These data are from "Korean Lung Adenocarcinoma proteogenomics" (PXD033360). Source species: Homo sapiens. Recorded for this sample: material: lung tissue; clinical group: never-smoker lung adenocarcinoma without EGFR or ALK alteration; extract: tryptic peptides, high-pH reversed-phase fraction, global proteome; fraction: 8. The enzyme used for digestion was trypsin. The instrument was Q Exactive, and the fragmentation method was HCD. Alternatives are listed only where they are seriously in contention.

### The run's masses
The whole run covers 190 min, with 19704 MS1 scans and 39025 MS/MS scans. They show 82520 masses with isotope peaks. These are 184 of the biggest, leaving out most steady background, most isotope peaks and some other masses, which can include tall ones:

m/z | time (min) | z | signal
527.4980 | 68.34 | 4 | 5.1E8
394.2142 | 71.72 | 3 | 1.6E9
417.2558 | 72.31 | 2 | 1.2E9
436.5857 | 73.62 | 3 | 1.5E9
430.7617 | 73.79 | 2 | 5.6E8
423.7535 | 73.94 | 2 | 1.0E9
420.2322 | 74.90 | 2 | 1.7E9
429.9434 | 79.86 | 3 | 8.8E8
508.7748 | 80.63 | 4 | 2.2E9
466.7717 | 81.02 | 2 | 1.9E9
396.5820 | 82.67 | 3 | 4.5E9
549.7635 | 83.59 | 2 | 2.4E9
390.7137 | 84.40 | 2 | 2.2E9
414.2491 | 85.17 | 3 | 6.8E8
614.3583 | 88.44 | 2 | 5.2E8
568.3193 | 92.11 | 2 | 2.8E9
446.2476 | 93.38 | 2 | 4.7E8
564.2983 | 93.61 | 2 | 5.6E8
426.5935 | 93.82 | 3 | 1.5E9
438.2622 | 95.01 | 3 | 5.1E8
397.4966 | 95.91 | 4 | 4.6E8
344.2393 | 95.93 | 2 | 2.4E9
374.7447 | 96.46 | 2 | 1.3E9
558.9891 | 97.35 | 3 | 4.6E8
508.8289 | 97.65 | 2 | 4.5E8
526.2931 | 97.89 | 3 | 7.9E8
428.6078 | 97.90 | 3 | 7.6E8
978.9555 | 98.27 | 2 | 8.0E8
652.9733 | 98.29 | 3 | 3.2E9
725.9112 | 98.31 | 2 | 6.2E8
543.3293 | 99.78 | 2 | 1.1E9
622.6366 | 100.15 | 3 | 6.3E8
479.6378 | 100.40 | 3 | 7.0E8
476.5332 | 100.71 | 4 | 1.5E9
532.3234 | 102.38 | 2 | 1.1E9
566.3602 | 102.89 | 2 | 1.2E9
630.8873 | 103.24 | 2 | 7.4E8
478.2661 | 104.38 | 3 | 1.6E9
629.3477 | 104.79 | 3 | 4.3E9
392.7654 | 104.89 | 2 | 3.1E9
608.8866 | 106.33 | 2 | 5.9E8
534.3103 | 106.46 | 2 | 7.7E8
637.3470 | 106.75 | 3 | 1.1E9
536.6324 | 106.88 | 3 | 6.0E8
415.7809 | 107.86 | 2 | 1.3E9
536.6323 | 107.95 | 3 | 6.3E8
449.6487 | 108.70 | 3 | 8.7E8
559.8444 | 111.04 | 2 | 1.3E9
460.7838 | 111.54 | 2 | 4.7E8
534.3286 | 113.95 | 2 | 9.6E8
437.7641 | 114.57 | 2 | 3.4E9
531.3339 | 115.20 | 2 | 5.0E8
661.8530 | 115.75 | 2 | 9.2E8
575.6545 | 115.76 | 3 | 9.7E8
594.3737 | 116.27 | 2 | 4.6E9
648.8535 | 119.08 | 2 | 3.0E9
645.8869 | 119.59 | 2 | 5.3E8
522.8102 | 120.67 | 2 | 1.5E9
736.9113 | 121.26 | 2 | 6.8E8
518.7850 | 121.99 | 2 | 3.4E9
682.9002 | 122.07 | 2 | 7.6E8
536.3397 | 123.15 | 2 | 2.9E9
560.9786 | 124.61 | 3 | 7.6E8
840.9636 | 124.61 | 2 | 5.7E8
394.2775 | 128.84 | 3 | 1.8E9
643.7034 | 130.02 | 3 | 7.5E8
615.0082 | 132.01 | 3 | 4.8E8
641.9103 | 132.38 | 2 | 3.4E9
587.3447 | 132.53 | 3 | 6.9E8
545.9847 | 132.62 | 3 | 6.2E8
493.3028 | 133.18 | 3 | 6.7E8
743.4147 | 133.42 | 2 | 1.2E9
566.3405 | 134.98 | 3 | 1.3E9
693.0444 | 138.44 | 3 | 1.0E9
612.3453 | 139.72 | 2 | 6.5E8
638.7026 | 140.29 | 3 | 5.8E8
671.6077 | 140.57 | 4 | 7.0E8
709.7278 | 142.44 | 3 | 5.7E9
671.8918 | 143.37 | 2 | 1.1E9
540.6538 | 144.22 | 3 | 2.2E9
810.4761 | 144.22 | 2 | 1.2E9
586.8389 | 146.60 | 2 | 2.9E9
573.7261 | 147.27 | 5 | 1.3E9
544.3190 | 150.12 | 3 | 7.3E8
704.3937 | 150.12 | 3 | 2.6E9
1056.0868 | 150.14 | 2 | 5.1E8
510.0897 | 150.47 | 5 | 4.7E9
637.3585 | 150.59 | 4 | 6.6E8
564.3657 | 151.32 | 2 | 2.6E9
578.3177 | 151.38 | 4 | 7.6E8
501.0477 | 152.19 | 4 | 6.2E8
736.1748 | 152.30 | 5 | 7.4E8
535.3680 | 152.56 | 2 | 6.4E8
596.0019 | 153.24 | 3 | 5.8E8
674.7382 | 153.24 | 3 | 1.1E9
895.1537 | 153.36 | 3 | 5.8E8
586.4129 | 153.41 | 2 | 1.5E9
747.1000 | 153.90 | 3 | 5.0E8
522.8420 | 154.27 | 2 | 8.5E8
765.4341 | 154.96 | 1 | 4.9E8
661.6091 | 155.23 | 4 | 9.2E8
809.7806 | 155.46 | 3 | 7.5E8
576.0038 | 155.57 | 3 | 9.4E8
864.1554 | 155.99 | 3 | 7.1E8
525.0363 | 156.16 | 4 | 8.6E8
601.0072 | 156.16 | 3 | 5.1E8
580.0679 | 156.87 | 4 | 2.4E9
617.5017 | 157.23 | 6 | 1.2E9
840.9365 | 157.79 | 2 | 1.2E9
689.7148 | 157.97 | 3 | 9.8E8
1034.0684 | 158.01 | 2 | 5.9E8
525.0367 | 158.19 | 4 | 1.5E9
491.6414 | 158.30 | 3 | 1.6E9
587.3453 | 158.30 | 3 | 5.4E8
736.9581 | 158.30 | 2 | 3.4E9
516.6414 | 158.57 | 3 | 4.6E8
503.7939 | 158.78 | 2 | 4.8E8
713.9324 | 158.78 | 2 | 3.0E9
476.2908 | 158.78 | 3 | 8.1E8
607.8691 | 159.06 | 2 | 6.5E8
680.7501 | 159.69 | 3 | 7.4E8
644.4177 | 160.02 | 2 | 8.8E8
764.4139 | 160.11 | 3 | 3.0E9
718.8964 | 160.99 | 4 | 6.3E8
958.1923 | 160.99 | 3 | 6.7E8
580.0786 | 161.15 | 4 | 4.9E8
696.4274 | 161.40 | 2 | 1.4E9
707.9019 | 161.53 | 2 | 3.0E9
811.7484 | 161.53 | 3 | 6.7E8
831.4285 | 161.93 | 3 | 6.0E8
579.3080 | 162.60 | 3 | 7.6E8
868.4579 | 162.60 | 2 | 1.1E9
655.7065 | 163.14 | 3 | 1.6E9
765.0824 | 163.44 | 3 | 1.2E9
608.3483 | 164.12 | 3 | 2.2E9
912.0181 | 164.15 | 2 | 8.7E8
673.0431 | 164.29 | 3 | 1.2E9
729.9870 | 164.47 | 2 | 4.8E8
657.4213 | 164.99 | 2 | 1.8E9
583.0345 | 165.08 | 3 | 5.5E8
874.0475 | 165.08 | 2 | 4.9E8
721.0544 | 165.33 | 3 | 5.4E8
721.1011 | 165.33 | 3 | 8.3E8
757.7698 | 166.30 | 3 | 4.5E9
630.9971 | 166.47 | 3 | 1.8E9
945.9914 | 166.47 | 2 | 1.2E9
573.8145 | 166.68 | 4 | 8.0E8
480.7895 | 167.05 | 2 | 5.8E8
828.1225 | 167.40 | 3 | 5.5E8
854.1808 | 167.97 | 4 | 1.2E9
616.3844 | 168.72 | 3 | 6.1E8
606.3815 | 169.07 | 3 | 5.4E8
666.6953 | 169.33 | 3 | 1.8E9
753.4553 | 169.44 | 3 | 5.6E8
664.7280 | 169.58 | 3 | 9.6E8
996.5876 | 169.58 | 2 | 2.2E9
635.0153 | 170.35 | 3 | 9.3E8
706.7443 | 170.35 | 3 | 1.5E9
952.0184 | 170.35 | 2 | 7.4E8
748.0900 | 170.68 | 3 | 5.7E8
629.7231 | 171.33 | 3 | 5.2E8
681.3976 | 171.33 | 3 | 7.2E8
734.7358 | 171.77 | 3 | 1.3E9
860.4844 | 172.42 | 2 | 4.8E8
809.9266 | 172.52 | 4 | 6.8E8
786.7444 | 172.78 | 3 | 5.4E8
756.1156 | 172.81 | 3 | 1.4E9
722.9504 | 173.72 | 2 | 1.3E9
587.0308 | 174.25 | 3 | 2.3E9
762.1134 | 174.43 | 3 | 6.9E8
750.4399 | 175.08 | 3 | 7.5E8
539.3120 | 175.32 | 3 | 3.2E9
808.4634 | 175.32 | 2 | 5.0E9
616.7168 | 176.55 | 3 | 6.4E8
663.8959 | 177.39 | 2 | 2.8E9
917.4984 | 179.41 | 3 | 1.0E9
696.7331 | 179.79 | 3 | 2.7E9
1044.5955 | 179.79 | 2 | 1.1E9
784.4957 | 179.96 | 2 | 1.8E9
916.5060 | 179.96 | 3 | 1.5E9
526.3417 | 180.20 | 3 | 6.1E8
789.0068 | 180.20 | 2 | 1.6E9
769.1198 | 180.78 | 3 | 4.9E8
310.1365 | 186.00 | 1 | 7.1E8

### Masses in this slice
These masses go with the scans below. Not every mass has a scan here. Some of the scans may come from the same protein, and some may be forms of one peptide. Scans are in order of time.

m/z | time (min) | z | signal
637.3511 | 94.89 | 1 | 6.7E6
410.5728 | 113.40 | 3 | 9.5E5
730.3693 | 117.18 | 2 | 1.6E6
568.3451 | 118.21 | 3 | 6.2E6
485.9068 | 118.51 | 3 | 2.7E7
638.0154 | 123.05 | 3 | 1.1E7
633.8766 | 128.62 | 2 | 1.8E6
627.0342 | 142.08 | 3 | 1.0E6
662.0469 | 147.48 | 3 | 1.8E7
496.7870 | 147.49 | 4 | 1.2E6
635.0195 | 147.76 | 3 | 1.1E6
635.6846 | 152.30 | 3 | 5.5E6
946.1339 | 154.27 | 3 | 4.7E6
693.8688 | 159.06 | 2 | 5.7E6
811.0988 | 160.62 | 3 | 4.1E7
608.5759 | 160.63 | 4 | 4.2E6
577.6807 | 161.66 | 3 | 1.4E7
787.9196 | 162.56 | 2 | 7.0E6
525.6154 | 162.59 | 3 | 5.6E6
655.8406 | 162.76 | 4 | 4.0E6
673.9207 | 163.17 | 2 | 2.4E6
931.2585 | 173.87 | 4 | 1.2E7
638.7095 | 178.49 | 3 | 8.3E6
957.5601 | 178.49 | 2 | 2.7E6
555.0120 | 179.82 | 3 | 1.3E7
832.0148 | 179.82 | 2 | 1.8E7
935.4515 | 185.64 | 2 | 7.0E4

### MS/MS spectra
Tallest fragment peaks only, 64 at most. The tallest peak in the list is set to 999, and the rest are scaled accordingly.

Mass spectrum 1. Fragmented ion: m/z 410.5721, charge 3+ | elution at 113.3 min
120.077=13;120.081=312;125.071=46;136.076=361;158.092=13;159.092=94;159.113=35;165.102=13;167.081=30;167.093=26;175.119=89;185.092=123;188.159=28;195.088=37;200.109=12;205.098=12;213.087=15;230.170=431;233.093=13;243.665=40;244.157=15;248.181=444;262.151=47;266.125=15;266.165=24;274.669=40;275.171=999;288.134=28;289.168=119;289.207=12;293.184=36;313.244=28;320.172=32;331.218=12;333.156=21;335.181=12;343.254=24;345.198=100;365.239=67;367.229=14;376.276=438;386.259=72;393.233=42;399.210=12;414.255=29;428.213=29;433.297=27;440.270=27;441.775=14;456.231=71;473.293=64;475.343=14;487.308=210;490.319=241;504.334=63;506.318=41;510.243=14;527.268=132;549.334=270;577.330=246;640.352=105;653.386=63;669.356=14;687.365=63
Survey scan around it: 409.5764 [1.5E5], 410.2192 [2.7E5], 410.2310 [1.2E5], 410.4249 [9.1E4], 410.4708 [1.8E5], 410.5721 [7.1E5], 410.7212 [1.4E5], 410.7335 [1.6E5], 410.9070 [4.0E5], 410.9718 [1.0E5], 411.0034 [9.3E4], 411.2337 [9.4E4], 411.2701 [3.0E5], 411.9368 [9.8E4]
What it could be: unidentified

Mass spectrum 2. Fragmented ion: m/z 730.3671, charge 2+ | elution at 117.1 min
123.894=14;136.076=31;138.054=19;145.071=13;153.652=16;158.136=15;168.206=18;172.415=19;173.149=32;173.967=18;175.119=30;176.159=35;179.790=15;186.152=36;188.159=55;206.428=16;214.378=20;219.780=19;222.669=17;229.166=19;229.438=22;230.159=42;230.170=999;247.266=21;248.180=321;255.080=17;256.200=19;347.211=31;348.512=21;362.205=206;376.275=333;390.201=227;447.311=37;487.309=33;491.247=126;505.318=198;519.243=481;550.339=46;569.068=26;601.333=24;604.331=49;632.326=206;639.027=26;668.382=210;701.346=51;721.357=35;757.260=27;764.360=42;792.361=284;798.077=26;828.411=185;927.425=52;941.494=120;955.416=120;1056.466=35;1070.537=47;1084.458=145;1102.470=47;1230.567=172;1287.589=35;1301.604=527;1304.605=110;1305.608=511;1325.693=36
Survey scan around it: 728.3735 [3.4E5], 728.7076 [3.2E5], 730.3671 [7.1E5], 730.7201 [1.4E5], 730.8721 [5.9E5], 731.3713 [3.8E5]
What it could be:
- (+229.16)-C(+57.02)ELC(+57.02)YEK(+229.16) | 0.99
Source protein: PDZ and LIM domain protein 5 (PDLIM5, Q96HC4)
Labelled peaks: whole tag 230.170; b2 519.243; y1 376.275; b4 792.361; b1 390.201; y3 668.382; a1 362.205; b3 632.326; y2 505.318; y4 828.411; b6 1084.458; a2 491.247; y5 941.494; b5 955.416; a5 927.425; a3 604.331; y6 1070.537; a4 764.360; a6 1056.466; p-H2O^2+ 721.357; y2-H2O 487.309; Imm-Y 136.076

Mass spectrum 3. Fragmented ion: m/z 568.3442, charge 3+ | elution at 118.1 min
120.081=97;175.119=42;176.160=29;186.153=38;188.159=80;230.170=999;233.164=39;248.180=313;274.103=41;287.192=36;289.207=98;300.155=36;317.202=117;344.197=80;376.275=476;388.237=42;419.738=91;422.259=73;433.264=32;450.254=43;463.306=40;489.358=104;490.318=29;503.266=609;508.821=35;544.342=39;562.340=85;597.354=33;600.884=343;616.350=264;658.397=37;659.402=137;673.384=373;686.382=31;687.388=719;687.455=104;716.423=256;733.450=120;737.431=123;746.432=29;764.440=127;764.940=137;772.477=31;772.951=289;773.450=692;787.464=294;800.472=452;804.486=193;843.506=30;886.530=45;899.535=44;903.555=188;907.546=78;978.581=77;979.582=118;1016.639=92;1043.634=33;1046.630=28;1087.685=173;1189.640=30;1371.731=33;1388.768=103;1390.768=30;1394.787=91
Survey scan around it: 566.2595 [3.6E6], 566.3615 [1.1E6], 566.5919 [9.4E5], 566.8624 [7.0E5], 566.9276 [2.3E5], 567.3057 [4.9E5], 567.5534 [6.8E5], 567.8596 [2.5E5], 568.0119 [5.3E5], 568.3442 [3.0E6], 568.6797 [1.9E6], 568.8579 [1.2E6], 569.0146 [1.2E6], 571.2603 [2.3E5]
What it could be:
- (+229.16)-SADIALVAGGSRK(+229.16) | 0.98
Source protein: Large ribosomal subunit protein uL2m (MRPL2, Q5T653)
Labelled peaks: whole tag 230.170; b5 687.388; b3 503.266; y1 376.275; b6 800.472; y10^2+ 600.884; y6-NH3 787.464; b4 616.350; y5-NH3 716.423; y6 804.486; y7 903.555; y9 1087.685; y4-NH3 659.402; y5 733.450; b1 317.202; a1 289.207; y8 1016.639; p-H2O^3+ 562.340; y7-NH3 886.530; b7 899.535; b2 388.237; y9^2+ 544.342; y11^2+ 658.397; internal ADI 300.155; y8^2+ 508.821; a6 772.477

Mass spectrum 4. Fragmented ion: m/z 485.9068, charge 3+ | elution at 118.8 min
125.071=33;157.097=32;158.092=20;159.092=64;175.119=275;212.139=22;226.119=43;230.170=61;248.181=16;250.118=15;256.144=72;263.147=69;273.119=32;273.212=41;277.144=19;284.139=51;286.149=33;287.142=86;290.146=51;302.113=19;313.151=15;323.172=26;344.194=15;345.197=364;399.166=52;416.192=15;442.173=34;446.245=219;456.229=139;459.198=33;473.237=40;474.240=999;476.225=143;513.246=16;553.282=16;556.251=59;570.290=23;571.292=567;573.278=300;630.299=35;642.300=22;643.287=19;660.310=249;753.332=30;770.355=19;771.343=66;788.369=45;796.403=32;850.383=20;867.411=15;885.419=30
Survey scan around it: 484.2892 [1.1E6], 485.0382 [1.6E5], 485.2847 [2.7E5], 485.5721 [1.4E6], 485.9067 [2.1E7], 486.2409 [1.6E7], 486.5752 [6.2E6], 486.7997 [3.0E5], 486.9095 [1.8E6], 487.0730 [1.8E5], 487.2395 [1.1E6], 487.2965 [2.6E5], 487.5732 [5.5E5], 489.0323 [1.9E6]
What it could be:
- (+229.16)-DEPPQSPWDR | 0.99
Source protein: Apolipoprotein A-I (APOA1, P02647)
Labelled peaks: b2 474.240; b3 571.292; b1 345.197; y4 573.278; y1 175.119; y5 660.310; a2 446.245; y3 476.225; b2-H2O 456.229; y4^2+ 287.142; internal PW-CO 256.144; y6-NH3 771.343; Imm-W 159.092; whole tag 230.170; internal PWD 399.166; y2 290.146; internal PW 284.139; y6 788.369; internal PQ 226.119; y3-NH3 459.198; y2-NH3 273.119; b5 796.403; y7 885.419; internal PPQ 323.172; y5-H2O 642.300; y1-NH3 158.092; internal WD 302.113; y6-H2O 770.355; y5-NH3 643.287; b3-H2O 553.282; internal PQS 313.151; y7-H2O 867.411

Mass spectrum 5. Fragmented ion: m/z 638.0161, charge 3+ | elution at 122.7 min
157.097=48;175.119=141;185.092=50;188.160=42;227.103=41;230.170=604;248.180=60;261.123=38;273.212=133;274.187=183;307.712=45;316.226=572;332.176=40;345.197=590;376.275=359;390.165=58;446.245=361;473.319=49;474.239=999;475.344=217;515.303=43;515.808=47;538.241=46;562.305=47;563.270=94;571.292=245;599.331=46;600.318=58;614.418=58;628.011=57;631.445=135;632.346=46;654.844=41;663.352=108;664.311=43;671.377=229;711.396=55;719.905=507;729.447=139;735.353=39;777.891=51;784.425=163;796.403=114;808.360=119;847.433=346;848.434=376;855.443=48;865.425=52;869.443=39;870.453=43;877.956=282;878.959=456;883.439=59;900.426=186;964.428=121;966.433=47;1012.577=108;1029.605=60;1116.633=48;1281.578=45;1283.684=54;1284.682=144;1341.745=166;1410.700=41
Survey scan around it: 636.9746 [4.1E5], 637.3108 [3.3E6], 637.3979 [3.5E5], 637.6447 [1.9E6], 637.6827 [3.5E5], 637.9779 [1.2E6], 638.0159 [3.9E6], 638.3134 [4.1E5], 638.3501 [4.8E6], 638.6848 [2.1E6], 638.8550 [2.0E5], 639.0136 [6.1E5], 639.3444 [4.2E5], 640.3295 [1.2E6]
Compared with scan 4, the neutral mass is about 456.33 Da heavier. The peaks in common include that scan's b1, b2, b3 and b5. Moved by the same mass, divided by the ion's charge: scan 4's y1 to 631.445 (y3 here), y4 to 1029.605 (y6 here), y4^2+ to 515.303 (y6^2+ here), y5 to 1116.633 (y7 here), y7 to 1341.745 (y9 here).
What it could be:
- (+229.16)-DEPPQSPWDRVK(+229.16) | 0.99
Source protein: Apolipoprotein A-I (APOA1, P02647)
Labelled peaks: b2 474.239; whole tag 230.170; b1 345.197; y3^2+ 316.226; y10^2+ 719.905; a2 446.245; y1 376.275; b3 571.292; y9^2+ 671.377; y2 475.344; y9 1341.745; y11^2+ 784.425; y4-NH3 729.447; y3 631.445; b5 796.403; y6-NH3 1012.577; y6 1029.605; b6 883.439; y3-NH3 614.418; y10-NH3^2+ 711.396; b6-H2O 865.425; internal SP 185.092; y7 1116.633; a6 855.443; internal SP-CO 157.097; y6^2+ 13C 515.808; p-NH3^3+ 632.346; y3-NH3^2+ 307.712; y6^2+ 515.303; internal EP 227.103

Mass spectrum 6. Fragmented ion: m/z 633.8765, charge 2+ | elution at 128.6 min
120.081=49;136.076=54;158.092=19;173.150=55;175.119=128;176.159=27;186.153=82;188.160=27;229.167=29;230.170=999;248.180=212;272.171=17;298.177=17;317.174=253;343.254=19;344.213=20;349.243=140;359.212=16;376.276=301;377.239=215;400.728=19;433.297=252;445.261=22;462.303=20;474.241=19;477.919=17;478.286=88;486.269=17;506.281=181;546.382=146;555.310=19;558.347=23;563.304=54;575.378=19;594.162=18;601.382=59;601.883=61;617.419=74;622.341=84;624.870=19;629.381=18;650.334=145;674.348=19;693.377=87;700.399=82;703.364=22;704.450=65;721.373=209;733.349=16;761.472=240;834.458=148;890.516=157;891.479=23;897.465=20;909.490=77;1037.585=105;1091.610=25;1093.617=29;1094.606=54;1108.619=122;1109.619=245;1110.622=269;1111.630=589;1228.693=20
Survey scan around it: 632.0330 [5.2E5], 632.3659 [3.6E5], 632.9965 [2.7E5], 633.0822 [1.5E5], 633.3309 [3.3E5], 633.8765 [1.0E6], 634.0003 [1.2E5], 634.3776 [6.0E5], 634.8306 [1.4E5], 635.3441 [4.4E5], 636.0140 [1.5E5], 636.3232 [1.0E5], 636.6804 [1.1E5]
What it could be:
- (+229.16)-FEGSALGK(+229.16) | 0.99
Source protein: Apolipoprotein A-I (APOA1, P02647)
Labelled peaks: whole tag 230.170; y1 376.276; y2 433.297; y6 761.472; b1 377.239; b5 721.373; b2 506.281; y7 890.516; b6 834.458; y3 546.382; b4 650.334; a1 349.243; a2 478.286; a5 693.377; a4 622.341; y4 617.419; y5 704.450; b3 563.304; Imm-F 120.081; b7 891.479; b5-H2O 703.364; y5-NH3^2+ 344.213; p-H2O^2+ 624.870

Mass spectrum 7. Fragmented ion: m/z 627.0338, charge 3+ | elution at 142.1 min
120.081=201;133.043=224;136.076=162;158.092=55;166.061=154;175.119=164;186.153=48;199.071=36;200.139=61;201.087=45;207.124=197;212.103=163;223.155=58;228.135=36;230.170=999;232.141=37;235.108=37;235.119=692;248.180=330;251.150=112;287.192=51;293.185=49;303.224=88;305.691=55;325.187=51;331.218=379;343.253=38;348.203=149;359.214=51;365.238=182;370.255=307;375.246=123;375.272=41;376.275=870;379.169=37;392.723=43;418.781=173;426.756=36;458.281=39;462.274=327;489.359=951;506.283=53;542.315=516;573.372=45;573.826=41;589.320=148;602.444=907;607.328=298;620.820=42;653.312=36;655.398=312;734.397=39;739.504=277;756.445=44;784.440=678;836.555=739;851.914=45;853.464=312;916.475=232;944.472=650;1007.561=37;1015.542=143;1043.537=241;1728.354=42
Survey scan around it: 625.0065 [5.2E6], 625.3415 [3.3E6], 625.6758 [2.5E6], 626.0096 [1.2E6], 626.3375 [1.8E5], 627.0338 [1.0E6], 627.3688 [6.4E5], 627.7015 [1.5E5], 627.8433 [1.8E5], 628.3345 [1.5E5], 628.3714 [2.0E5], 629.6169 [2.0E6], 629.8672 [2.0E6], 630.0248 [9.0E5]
What it could be:
- (+229.16)-TPNIEC(+57.02)VPHLIK(+229.16) | 0.99
Source protein: Probable cation-transporting ATPase 13A4 (ATP13A4, Q4VNC1)
Labelled peaks: whole tag 230.170; y2 489.359; y3 602.444; y1 376.275; y5 836.555; internal PH 235.119; b5 784.440; b6 944.472; b3 542.315; b1 331.218; b4 655.398; y4^2+ 370.255; y4 739.504; b7 1043.537; a6 916.475; Imm-C(cam) 133.043; internal PH-CO 207.124; y5^2+ 418.781; internal PN 212.103; internal PHL 348.203; a7 1015.542; internal HL 251.150; a1 303.224; internal NI-CO 200.139; internal HL-CO 223.155; internal PNI 325.187; a5 756.445; internal NI 228.135

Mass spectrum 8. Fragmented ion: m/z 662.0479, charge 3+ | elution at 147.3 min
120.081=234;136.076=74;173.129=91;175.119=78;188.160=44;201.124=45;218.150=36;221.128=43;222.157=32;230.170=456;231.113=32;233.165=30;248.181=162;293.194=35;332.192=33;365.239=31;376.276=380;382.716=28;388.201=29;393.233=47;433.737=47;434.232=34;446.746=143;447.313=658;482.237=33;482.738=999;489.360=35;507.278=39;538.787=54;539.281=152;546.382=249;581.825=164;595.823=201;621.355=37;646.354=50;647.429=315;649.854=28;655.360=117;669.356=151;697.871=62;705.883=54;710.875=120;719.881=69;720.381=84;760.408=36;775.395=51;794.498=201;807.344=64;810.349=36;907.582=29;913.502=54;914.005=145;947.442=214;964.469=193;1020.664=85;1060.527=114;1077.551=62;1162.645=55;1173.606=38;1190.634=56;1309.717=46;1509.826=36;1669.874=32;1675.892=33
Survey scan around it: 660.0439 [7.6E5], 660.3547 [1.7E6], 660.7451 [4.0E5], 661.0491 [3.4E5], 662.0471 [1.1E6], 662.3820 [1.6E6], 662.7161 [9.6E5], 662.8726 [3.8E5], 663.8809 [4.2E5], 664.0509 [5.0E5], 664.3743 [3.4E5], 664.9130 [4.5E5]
What it could be:
- (+229.16)-YNREGDLLFTVAK(+229.16) | 0.99
Source protein: Eukaryotic translation initiation factor 3 subunit I (EIF3I, Q13347)
Labelled peaks: b6^2+ 482.738; y2 447.313; whole tag 230.170; y1 376.276; y4 647.429; y3 546.382; Imm-F 120.081; b6-NH3 947.442; y5 794.498; b8^2+ 595.823; b6 964.469; b7^2+ 539.281; b9^2+ 669.356; b10-H2O^2+ 710.875; b7-NH3 1060.527; internal TV-CO 173.129; y7 1020.664; b10^2+ 13C 720.381; Imm-Y 136.076; b10^2+ 719.881; b7 1077.551; b8 1190.634; a8 1162.645; b4-NH3 775.395; b3-NH3 646.354; b1 393.233; internal TV 201.124; b2 507.278; b8-NH3 1173.606; b11-H2O^2+ 760.408; b3^2+ 332.192; a1 365.239; y6 907.582; b4-NH3^2+ 388.201

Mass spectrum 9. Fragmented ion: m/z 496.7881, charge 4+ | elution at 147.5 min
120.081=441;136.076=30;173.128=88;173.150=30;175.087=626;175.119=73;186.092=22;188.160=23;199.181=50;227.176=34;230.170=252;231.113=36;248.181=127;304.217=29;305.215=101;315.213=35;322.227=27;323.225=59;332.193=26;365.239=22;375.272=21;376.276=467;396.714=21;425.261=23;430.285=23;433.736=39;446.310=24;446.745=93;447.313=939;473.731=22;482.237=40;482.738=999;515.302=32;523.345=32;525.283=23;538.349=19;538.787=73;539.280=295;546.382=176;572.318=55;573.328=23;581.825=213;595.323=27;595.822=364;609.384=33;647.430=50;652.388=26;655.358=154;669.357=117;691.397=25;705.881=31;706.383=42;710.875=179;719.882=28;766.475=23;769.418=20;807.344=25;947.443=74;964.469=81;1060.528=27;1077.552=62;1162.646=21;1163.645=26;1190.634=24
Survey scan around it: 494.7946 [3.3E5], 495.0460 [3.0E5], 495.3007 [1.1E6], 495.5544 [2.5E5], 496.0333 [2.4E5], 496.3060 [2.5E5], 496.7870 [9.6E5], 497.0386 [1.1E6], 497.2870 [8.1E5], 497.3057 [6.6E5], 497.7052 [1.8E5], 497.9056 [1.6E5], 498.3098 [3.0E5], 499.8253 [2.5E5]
Same neutral mass as scan 8, in a different charge state and at about the same time. Recurring here: scan 8's b8, b8^2+, b9^2+, b10^2+, y1, y2, y3 and y4.
What it could be:
- (+229.16)-YNREGDLLFTVAK(+229.16) | 0.99
Source protein: Eukaryotic translation initiation factor 3 subunit I (EIF3I, Q13347)
Labelled peaks: b6^2+ 482.738; y2 447.313; y1 376.276; Imm-F 120.081; b8^2+ 595.822; b7^2+ 539.280; whole tag 230.170; b10-H2O^2+ 710.875; y3 546.382; b9^2+ 669.357; b6 964.469; b6-NH3 947.443; b7 1077.552; internal LL-CO 199.181; y4 647.430; y4-H2O^2+ 315.213; internal LL 227.176; Imm-Y 136.076; b10^2+ 719.882; b7-NH3 1060.528; b3^2+ 332.193; a8 13C 1163.645; b8 1190.634; y2-NH3 430.285; a1 365.239; b6-H2O^2+ 473.731; b4^2+ 396.714; a8 1162.646; b11^2+ 769.418

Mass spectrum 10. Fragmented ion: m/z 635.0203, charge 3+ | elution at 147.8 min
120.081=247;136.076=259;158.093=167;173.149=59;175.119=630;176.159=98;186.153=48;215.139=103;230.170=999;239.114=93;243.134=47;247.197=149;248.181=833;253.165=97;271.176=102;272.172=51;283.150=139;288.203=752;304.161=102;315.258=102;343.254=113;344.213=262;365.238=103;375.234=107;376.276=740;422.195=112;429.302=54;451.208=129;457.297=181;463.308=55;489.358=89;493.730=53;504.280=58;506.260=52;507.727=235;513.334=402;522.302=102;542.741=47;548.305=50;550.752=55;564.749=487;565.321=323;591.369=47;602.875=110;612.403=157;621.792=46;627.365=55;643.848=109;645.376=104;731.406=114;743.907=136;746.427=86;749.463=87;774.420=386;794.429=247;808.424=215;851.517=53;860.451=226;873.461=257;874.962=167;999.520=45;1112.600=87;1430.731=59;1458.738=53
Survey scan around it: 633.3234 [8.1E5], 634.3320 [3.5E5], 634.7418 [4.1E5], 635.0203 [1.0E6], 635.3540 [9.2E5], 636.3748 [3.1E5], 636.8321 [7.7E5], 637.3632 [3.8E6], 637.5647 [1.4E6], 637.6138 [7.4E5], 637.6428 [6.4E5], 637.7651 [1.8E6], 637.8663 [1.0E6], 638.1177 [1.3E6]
What it could be:
- (+229.16)-NLSTEIRENLSELR | 0.99
Source protein: Transmembrane channel-like protein 5 (TMC5, Q6UXY8)
Labelled peaks: whole tag 230.170; y2 288.203; y1 175.119; b5 774.420; y9^2+ 565.321; b1 344.213; y7 860.451; b12^2+ 808.424; b2 457.297; y1-NH3 158.093; b11^2+ 743.907; y6 731.406; b9^2+ 643.848; b4 645.376; b7^2+ 522.302; y2-NH3 271.176; y9-NH3 1112.600; a5 746.427; y4 504.280; b4-H2O 627.365; a2 429.302; y8-NH3 999.520

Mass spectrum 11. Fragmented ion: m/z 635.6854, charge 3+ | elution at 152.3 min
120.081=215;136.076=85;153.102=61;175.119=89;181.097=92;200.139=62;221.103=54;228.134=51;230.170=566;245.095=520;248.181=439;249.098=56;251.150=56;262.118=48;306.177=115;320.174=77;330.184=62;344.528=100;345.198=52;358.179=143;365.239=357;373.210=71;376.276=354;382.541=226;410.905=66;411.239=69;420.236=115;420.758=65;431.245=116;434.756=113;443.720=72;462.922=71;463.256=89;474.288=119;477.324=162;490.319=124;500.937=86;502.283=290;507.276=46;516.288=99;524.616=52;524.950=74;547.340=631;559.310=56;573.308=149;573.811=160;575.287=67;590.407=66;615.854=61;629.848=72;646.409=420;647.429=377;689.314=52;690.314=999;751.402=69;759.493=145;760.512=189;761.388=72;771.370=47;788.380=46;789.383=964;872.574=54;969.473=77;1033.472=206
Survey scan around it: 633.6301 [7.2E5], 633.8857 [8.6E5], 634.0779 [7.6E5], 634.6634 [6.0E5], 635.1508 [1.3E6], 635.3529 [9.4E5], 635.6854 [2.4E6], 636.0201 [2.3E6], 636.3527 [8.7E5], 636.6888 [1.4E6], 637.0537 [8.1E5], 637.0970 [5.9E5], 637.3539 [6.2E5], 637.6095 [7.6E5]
What it could be:
- (+229.16)-DTEDVPM(+15.99)ILVGNK(+229.16) | 0.99
Source protein: Ras-related protein Rap-1A (RAP1A, P62834)
Labelled peaks: b4 690.314; b5 789.383; y3 547.340; whole tag 230.170; y4 646.409; y1 376.276; b7 1033.472; y5 759.493; internal PM(+15.99)I 358.179; y2 490.319; b7-CH4SO 969.473; a5 761.388; b3 575.287; y6 872.574; b1 345.198; b5-H2O 771.370

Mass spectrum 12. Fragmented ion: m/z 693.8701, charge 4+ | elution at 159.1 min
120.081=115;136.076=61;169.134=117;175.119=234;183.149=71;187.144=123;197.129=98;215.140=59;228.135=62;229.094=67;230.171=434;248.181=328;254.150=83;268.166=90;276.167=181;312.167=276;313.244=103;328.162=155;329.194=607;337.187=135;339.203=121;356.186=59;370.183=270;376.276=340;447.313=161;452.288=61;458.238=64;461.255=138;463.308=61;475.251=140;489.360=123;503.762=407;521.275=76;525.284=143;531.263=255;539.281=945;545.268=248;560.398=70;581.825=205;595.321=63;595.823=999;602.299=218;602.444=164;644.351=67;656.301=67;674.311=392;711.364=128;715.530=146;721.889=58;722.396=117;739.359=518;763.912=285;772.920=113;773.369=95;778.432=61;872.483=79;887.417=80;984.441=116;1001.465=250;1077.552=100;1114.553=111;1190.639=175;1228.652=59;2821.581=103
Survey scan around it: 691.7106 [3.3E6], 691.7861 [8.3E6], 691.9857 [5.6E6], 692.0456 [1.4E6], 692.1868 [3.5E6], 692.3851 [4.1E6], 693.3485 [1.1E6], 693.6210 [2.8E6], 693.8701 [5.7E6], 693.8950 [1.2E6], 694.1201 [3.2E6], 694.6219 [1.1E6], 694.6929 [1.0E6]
What it could be:
- (+229.16)-EGDAHPLGALPVGTLINNVESEPGR as its M+1 isotope | 0.99
Source protein: Large ribosomal subunit protein uL2m (MRPL2, Q5T653)
Labelled peaks: b10^2+ 595.823; b9^2+ 539.281; y3 329.194; b5 739.359; whole tag 230.171; b8^2+ 503.762; y6 674.311; b14-H2O^2+ 763.912; y3-NH3 312.167; b5^2+ 370.183; b3 531.263; y9 1001.465; y5 545.268; y1 175.119; b4 602.299; b10 1190.639; internal NNV 328.162; b7^2+ 475.251; a5 711.364; internal TL-CO 187.144; internal PLGA 339.203; b13^2+ 722.396; internal PV-CO 169.134; y9-NH3 984.441; b14^2+ 772.920; y10 1114.553; b9 1077.552; internal PV 197.129; internal PLG 268.166; internal PVG 254.150; y8 887.417; b11^2+ 644.351; internal NN 229.094; y6-H2O 656.301; y4 458.238; internal IN 228.135; internal PLGAL 452.288; internal TL 215.140

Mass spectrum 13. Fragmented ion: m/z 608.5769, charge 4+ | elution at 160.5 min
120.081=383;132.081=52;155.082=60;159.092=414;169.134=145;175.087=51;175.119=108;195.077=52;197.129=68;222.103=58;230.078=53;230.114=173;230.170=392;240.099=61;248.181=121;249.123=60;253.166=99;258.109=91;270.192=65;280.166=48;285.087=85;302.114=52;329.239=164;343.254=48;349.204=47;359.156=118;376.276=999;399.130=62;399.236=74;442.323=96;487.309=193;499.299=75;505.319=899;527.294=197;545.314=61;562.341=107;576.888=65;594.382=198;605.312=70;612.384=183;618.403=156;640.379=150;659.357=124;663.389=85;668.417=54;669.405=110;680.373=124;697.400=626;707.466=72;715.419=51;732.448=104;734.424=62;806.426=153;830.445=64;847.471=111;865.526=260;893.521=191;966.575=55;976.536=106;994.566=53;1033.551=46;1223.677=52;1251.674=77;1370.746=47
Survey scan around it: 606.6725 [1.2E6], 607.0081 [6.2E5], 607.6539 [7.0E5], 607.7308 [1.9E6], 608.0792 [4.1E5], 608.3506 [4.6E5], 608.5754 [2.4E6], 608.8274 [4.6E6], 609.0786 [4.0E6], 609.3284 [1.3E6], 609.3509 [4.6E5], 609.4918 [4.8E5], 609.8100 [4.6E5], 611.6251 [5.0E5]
What it could be:
- LREQLGPVTQEFWDNLEK(+229.16) | 0.99
Source protein: Apolipoprotein A-I (APOA1, P02647)
Labelled peaks: y1 376.276; y2 505.319; b6 697.400; Imm-W 159.092; whole tag 230.170; Imm-F 120.081; a8 865.526; b4 527.294; y2-H2O 487.309; b8 893.521; a5 612.384; internal TQ 230.114; y3 618.403; b5 640.379; internal PV-CO 169.134; b6-NH3 680.373; internal TQE 359.156; y5 847.471; a6 669.405; y4 732.448; y2^2+ 253.166; internal EQ 258.109; b11 1251.674; a4 499.299; b3 399.236; internal PV 197.129; b2 270.192; y5-NH3 830.445; internal EQ-H2O 240.099; internal GP 155.082; a9 966.575; b9 994.566; internal DN 230.078; internal WD 302.114; a11 1223.677; y4-NH3 715.419; b6^2+ 349.204; y6 1033.551

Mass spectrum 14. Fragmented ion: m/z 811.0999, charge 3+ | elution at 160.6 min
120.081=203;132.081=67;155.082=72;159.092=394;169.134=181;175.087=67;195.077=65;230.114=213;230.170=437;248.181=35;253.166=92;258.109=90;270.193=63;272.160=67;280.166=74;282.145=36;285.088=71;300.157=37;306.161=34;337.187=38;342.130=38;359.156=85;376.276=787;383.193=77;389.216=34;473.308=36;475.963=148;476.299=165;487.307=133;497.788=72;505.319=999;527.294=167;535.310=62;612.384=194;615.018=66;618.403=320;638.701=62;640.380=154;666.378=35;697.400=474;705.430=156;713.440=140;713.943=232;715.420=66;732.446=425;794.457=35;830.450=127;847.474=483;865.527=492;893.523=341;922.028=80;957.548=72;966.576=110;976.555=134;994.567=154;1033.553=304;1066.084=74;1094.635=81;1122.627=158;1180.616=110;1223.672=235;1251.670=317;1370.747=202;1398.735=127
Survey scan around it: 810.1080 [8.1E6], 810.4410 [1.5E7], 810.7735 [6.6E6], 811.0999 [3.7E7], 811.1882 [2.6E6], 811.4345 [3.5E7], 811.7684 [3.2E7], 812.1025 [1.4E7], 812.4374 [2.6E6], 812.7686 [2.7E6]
Same neutral mass as scan 13, in a different charge state and at about the same time. Shared peaks include that scan's b11, y1, y2, y2^2+, y3, y4, y5 and y6.
What it could be:
- LREQLGPVTQEFWDNLEK(+229.16) | 0.99
Source protein: Apolipoprotein A-I (APOA1, P02647)
Labelled peaks: y2 505.319; y1 376.276; a8 865.527; y5 847.474; b6 697.400; whole tag 230.170; y4 732.446; Imm-W 159.092; b8 893.523; y3 618.403; b11 1251.670; y6 1033.553; a11 1223.672; internal TQ 230.114; Imm-F 120.081; a12 1370.747; a5 612.384; b4 527.294; b10 1122.627; b5 640.380; b9 994.567; b9-H2O 976.555; y2-H2O 487.307; b12 1398.735; y5-NH3 830.450; y7 1180.616; a9 966.576; y2^2+ 253.166; internal EQ 258.109; internal TQE 359.156; a10 1094.635; internal GP 155.082; b9^2+ 497.788; y4-NH3 715.420; b2 270.193; b7 794.457; b7-NH3^2+ 389.216

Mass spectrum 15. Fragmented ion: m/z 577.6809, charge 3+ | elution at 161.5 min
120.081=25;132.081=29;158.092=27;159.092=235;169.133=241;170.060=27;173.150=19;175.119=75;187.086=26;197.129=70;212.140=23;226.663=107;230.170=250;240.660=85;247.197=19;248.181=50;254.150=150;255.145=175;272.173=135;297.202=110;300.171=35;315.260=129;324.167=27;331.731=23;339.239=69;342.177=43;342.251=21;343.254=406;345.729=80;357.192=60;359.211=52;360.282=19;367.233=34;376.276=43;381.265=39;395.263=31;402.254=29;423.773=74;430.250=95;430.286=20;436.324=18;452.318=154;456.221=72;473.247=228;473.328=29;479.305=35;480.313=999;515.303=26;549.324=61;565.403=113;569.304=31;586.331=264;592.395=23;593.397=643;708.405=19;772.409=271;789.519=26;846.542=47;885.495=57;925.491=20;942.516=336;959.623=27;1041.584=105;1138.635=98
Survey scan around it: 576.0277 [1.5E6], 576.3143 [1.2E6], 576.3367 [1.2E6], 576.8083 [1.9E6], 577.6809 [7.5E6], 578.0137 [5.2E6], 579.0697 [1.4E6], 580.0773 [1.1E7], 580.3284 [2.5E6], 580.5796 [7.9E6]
What it could be:
- (+229.16)-LHLPVGLWINSPR | 0.99
Source protein: Ras-interacting protein 1 (RASIP1, Q5U651)
Labelled peaks: b2 480.313; b3 593.397; b1 343.254; y8 942.516; y6 772.409; y5 586.331; whole tag 230.170; internal PV-CO 169.133; Imm-W 159.092; y4 473.247; y2-NH3 255.145; a2 452.318; internal PVG 254.150; y2 272.173; a1 315.260; a3 565.403; b3^2+ 297.202; y9 1041.584; y10 1138.635; b2^2+ 240.660; b4^2+ 345.729; y1 175.119; b6^2+ 423.773; y4-NH3 456.221; internal PV 197.129; internal GLW 357.192; y7 885.495; b6 846.542; y3-NH3 342.177; internal LW 300.171; internal LPVG 367.233; b5^2+ 395.263; y5-NH3 569.304; y1-NH3 158.092; b7 959.623; b5 789.519; y8-NH3 925.491

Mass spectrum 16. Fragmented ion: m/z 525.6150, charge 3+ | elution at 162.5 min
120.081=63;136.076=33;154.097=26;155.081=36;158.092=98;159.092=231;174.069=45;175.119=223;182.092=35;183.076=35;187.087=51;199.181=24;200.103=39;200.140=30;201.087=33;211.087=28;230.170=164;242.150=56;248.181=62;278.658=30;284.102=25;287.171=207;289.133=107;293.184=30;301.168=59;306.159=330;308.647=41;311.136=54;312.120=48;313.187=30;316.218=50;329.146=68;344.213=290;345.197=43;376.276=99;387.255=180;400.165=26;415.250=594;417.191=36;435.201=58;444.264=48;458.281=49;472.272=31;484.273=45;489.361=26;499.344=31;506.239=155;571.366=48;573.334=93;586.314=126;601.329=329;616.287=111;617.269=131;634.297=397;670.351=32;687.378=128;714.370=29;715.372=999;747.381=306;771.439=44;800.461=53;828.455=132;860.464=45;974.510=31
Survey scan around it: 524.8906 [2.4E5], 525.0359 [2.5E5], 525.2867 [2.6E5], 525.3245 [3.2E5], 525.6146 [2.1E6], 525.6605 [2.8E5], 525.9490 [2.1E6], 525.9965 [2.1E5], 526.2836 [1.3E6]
What it could be:
- (+229.16)-NAWNIIQAEMR | 0.99
Source protein: Tetraspanin-9 (TSPAN9, O75954)
Labelled peaks: b4 715.372; b2 415.250; y5 634.297; y2 306.159; b3 601.329; y6 747.381; b1 344.213; Imm-W 159.092; y1 175.119; a2 387.255; whole tag 230.170; y4 506.239; b5 828.455; y5-NH3 617.269; a4 687.378; y5-H2O 616.287; y2-NH3 289.133; y1-NH3 158.092; a3 573.334; internal QAE 329.146; y3 435.201; internal IQ 242.150; internal QAE-H2O 311.136; a5 800.461; a1 316.218; y7 860.464; y5-H2O^2+ 308.647; internal QA 200.103; y3-H2O 417.191; internal AE-H2O 183.076; internal AE 201.087; y8 974.510; internal IQA 313.187

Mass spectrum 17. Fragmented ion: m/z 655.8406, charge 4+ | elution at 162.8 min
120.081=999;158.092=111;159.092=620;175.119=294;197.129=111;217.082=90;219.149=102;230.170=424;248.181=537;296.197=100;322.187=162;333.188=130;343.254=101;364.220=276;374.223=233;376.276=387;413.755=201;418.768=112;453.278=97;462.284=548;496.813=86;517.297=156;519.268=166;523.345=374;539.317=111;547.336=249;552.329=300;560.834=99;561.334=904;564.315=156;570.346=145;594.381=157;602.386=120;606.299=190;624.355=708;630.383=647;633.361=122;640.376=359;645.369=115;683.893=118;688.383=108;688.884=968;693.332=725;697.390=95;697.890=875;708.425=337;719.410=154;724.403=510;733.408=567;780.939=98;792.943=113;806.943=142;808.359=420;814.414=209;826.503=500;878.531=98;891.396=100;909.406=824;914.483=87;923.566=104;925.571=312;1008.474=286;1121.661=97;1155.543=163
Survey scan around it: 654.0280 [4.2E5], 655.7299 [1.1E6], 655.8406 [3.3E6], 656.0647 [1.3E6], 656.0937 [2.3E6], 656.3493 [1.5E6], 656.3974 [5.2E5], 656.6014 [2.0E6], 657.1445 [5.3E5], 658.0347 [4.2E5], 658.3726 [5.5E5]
What it could be: no peptide assigned

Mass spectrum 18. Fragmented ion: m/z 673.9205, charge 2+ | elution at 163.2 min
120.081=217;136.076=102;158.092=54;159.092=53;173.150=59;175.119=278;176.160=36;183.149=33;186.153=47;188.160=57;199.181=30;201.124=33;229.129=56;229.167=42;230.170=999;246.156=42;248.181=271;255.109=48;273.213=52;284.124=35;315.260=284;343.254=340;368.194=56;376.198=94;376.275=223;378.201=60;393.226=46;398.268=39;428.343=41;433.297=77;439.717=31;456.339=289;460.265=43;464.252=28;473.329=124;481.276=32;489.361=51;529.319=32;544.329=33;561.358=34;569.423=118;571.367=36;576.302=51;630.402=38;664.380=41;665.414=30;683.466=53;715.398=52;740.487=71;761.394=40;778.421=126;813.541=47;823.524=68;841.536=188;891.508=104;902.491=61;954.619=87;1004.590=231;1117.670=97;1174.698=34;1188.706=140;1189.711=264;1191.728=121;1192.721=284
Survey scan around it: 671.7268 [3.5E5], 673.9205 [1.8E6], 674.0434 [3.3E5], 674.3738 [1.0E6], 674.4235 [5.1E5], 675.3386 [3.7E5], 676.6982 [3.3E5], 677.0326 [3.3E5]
What it could be:
- (+229.16)-ILINGTIFAR | 0.99
Source protein: Probable cation-transporting ATPase 13A4 (ATP13A4, Q4VNC1)
Labelled peaks: whole tag 230.170; b1 343.254; b2 456.339; a1 315.260; y1 175.119; y9 1004.590; Imm-F 120.081; b6 841.536; y7 778.421; b3 569.423; y8 891.508; y3-NH3 376.198; b7 954.619; b5 740.487; b6-H2O 823.524; y2-NH3 229.129; y1-NH3 158.092; b4 683.466; a6 813.541; y3 393.226; y2 246.156; y6 664.380; a2 428.343; y7-NH3 761.394; p-NH3^2+ 665.414

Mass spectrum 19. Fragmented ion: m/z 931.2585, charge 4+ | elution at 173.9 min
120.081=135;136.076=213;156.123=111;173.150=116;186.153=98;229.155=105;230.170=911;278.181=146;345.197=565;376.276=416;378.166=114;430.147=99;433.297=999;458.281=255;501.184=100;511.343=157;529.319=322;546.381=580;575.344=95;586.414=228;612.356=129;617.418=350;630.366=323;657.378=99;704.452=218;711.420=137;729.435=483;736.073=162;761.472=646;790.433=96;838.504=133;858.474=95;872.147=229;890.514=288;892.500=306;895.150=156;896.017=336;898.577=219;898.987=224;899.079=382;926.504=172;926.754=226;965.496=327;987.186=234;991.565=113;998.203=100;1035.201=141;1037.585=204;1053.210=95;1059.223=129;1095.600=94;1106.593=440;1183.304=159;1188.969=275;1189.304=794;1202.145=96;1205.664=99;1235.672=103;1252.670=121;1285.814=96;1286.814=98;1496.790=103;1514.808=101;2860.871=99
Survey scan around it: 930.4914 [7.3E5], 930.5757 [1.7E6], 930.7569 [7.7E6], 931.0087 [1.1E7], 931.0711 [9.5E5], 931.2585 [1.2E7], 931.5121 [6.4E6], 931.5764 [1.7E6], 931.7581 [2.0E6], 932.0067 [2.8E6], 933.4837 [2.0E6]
What it could be:
- (+229.16)-DLATVYVDVLK(+229.16)DSGRDYVSQFEGSALGK(+229.16) as its M+2 isotope | 0.99
Source protein: Apolipoprotein A-I (APOA1, P02647)
Labelled peaks: y2 433.297; whole tag 230.170; y6 761.472; y3 546.381; b1 345.197; b5 729.435; b8 1106.593; y1 376.276; y4 617.418; b12^2+ 896.017; y16^2+ 965.496; b4 630.366; b3 529.319; b6 892.500; y7 890.514; b2 458.281; b22^3+ 987.186; y20^3+ 872.147; p-NH3^4+ 13C 926.754; y5 704.452; Imm-Y 136.076; y8 1037.585; p-NH3^4+ 926.504; b16^3+ 736.073; b20^3+ 895.150; b24^3+ 1035.201; b5-H2O 711.420; Imm-F 120.081; b11^2+ 838.504; b4-H2O 612.356; y10 1252.670; internal YVD 378.166; b7 991.565; y12-H2O 1496.790; y12 1514.808; b9 1205.664; b17^3+ 790.433

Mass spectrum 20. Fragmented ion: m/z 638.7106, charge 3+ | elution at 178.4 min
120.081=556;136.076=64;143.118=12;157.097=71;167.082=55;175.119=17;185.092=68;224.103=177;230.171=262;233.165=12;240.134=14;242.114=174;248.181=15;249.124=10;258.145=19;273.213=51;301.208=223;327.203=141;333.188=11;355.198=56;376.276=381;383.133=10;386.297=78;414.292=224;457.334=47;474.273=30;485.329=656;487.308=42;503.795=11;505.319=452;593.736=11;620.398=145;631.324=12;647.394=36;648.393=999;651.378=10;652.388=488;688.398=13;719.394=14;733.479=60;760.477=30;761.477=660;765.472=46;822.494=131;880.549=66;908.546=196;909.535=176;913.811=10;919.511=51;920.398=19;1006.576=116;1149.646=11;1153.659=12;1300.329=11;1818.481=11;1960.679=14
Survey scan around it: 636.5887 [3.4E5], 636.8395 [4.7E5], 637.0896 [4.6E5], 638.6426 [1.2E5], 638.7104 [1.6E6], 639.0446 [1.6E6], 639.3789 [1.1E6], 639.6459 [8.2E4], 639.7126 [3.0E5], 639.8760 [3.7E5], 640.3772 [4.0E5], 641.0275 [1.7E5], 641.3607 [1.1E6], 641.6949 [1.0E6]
What it could be:
- (+229.16)-AIAYLFPSGLFEK(+229.16) | 0.99
Source protein: Small ribosomal subunit protein uS9m (MRPS9, P82933)
Labelled peaks: b4 648.393; b5 761.477; b3 485.329; Imm-F 120.081; y3 652.388; y2 505.319; y1 376.276; whole tag 230.171; b2 414.292; b1 301.208; b6 908.546; internal PSG-H2O 224.103; internal PSG 242.114; a4 620.398; y5 822.494; y7 1006.576; a2 386.297; internal PS-CO 157.097; internal PS 185.092; a6 880.549; Imm-Y 136.076; a5 733.479; internal PSGL 355.198; internal PS-H2O 167.082; a1 273.213; a3 457.334; y4 765.472; y2-H2O 487.308; internal SGL 258.145; internal SGL-H2O 240.134; b9 1149.646; y7^2+ 503.795

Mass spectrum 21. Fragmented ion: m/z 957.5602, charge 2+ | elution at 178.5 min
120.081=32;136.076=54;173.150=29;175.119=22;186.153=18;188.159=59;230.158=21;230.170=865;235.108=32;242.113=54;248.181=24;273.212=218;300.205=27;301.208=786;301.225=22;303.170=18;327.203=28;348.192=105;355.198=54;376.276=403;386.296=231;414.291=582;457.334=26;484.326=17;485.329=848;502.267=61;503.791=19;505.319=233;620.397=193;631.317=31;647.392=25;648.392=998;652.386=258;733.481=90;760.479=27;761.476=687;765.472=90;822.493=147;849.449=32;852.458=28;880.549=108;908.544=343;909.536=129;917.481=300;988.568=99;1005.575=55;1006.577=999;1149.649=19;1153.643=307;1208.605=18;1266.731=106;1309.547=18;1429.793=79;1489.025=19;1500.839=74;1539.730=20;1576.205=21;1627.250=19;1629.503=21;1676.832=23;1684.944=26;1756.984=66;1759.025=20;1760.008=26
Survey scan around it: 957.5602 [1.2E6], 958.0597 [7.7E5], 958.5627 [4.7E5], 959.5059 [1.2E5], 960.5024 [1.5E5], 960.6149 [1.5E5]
The same neutral mass as scan 20, at another charge and at about the same time. The peaks in common include that scan's b9, y1, y2, y3, y4, y5, y7 and y7^2+.
What it could be:
- (+229.16)-AIAYLFPSGLFEK(+229.16) | 0.99
Source protein: Small ribosomal subunit protein uS9m (MRPS9, P82933)
Labelled peaks: y7 1006.577; b4 648.392; whole tag 230.170; b3 485.329; b1 301.208; b5 761.476; b2 414.291; y1 376.276; b6 908.544; y8 1153.643; y3 652.386; y2 505.319; a2 386.296; a1 273.212; a4 620.397; y5 822.493; a6 880.549; y9 1266.731; internal IAY 348.192; y7-H2O 988.568; a5 733.481; y4 765.472; y10 1429.793; y11 1500.839; internal PSGLF 502.267; internal PSG 242.113; Imm-Y 136.076; internal PSGL 355.198; Imm-F 120.081; internal AY 235.108; a3 457.334; y7^2+ 503.791; b9 1149.649

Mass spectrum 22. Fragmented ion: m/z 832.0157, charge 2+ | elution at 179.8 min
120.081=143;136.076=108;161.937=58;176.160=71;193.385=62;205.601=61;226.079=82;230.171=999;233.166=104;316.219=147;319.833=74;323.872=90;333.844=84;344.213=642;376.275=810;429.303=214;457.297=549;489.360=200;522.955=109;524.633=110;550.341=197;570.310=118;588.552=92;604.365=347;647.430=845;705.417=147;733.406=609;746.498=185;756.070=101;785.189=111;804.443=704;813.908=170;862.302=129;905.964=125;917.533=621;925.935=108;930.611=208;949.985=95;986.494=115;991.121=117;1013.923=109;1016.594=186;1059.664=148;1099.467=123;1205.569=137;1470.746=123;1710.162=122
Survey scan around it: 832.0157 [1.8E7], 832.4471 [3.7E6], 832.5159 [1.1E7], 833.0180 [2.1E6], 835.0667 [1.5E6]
What it could be:
- (+229.16)-NLFEALVGTLK(+229.16) | 0.99
Source protein: Costars family protein ABRACL (ABRACL, Q9P1F3)
Labelled peaks: whole tag 230.171; y4 647.430; y1 376.275; b5 804.443; b1 344.213; b6 917.533; b4 733.406; b2 457.297; b3 604.365; a2 429.303; y7 930.611; y2 489.360; b7 1016.594; y5 746.498; y8 1059.664; a1 316.219; a4 705.417; Imm-F 120.081

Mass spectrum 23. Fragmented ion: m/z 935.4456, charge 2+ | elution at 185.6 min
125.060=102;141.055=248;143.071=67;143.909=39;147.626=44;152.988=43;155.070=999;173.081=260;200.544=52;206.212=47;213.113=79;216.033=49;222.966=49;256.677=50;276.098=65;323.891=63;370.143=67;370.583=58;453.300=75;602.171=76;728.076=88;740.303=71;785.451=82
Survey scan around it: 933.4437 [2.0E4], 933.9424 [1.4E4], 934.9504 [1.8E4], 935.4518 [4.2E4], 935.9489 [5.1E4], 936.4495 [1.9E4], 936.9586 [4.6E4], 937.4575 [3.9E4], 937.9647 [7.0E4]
What it could be: no peptide assigned

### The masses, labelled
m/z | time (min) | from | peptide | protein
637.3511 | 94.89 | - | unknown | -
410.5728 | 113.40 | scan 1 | unknown | -
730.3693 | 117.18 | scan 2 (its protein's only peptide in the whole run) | (+229.16)-C(+57.02)ELC(+57.02)YEK(+229.16) | PDLIM5 (rests on one peptide)
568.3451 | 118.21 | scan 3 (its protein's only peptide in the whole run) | (+229.16)-SADIALVAGGSRK(+229.16) | MRPL2 (rests on one peptide)
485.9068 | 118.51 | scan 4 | (+229.16)-DEPPQSPWDR | APOA1
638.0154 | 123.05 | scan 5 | (+229.16)-DEPPQSPWDRVK(+229.16) | APOA1
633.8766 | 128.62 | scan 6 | (+229.16)-FEGSALGK(+229.16) | APOA1
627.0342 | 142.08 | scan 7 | (+229.16)-TPNIEC(+57.02)VPHLIK(+229.16) | ATP13A4
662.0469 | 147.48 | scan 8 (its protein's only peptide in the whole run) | (+229.16)-YNREGDLLFTVAK(+229.16) | EIF3I (rests on one peptide)
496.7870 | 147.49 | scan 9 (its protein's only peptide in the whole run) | (+229.16)-YNREGDLLFTVAK(+229.16) | EIF3I (rests on one peptide)
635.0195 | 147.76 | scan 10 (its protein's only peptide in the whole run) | (+229.16)-NLSTEIRENLSELR | TMC5 (rests on one peptide)
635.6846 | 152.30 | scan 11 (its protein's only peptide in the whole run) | (+229.16)-DTEDVPM(+15.99)ILVGNK(+229.16) | RAP1A (rests on one peptide)
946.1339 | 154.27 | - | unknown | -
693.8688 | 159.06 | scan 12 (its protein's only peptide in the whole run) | (+229.16)-EGDAHPLGALPVGTLINNVESEPGR as its M+1 isotope | MRPL2 (rests on one peptide)
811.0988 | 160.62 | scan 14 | LREQLGPVTQEFWDNLEK(+229.16) | APOA1
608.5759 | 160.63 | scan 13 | LREQLGPVTQEFWDNLEK(+229.16) | APOA1
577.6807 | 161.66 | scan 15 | (+229.16)-LHLPVGLWINSPR | RASIP1
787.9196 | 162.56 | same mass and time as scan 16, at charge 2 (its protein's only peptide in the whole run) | (+229.16)-NAWNIIQAEMR | TSPAN9 (rests on one peptide)
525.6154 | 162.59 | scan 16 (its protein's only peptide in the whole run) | (+229.16)-NAWNIIQAEMR | TSPAN9 (rests on one peptide)
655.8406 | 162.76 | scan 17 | unknown | -
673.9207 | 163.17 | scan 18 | (+229.16)-ILINGTIFAR | ATP13A4
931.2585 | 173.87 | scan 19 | (+229.16)-DLATVYVDVLK(+229.16)DSGRDYVSQFEGSALGK(+229.16) as its M+2 isotope | APOA1
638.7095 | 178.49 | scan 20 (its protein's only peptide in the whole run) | (+229.16)-AIAYLFPSGLFEK(+229.16) | MRPS9 (rests on one peptide)
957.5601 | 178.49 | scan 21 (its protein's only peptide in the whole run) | (+229.16)-AIAYLFPSGLFEK(+229.16) | MRPS9 (rests on one peptide)
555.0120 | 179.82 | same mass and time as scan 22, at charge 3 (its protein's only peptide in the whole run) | (+229.16)-NLFEALVGTLK(+229.16) | ABRACL (rests on one peptide)
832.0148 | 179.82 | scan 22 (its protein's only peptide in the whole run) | (+229.16)-NLFEALVGTLK(+229.16) | ABRACL (rests on one peptide)
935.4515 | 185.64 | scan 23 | unknown | -

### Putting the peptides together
- Scans 3 and 12: 2 peptides of Large ribosomal subunit protein uL2m (MRPL2, Q5T653). These scans cover residues 136-148 and 178-202 of its 305 residues.
- Scans 4, 5, 6, 13, 14 and 19: 5 peptides of Apolipoprotein A-I (APOA1, P02647). These scans cover residues 25-64 and 84-101 of its 267 residues.
- Scans 7 and 18: 2 peptides of Probable cation-transporting ATPase 13A4 (ATP13A4, Q4VNC1). These scans cover residues 814-823 and 880-891 of its 1196 residues.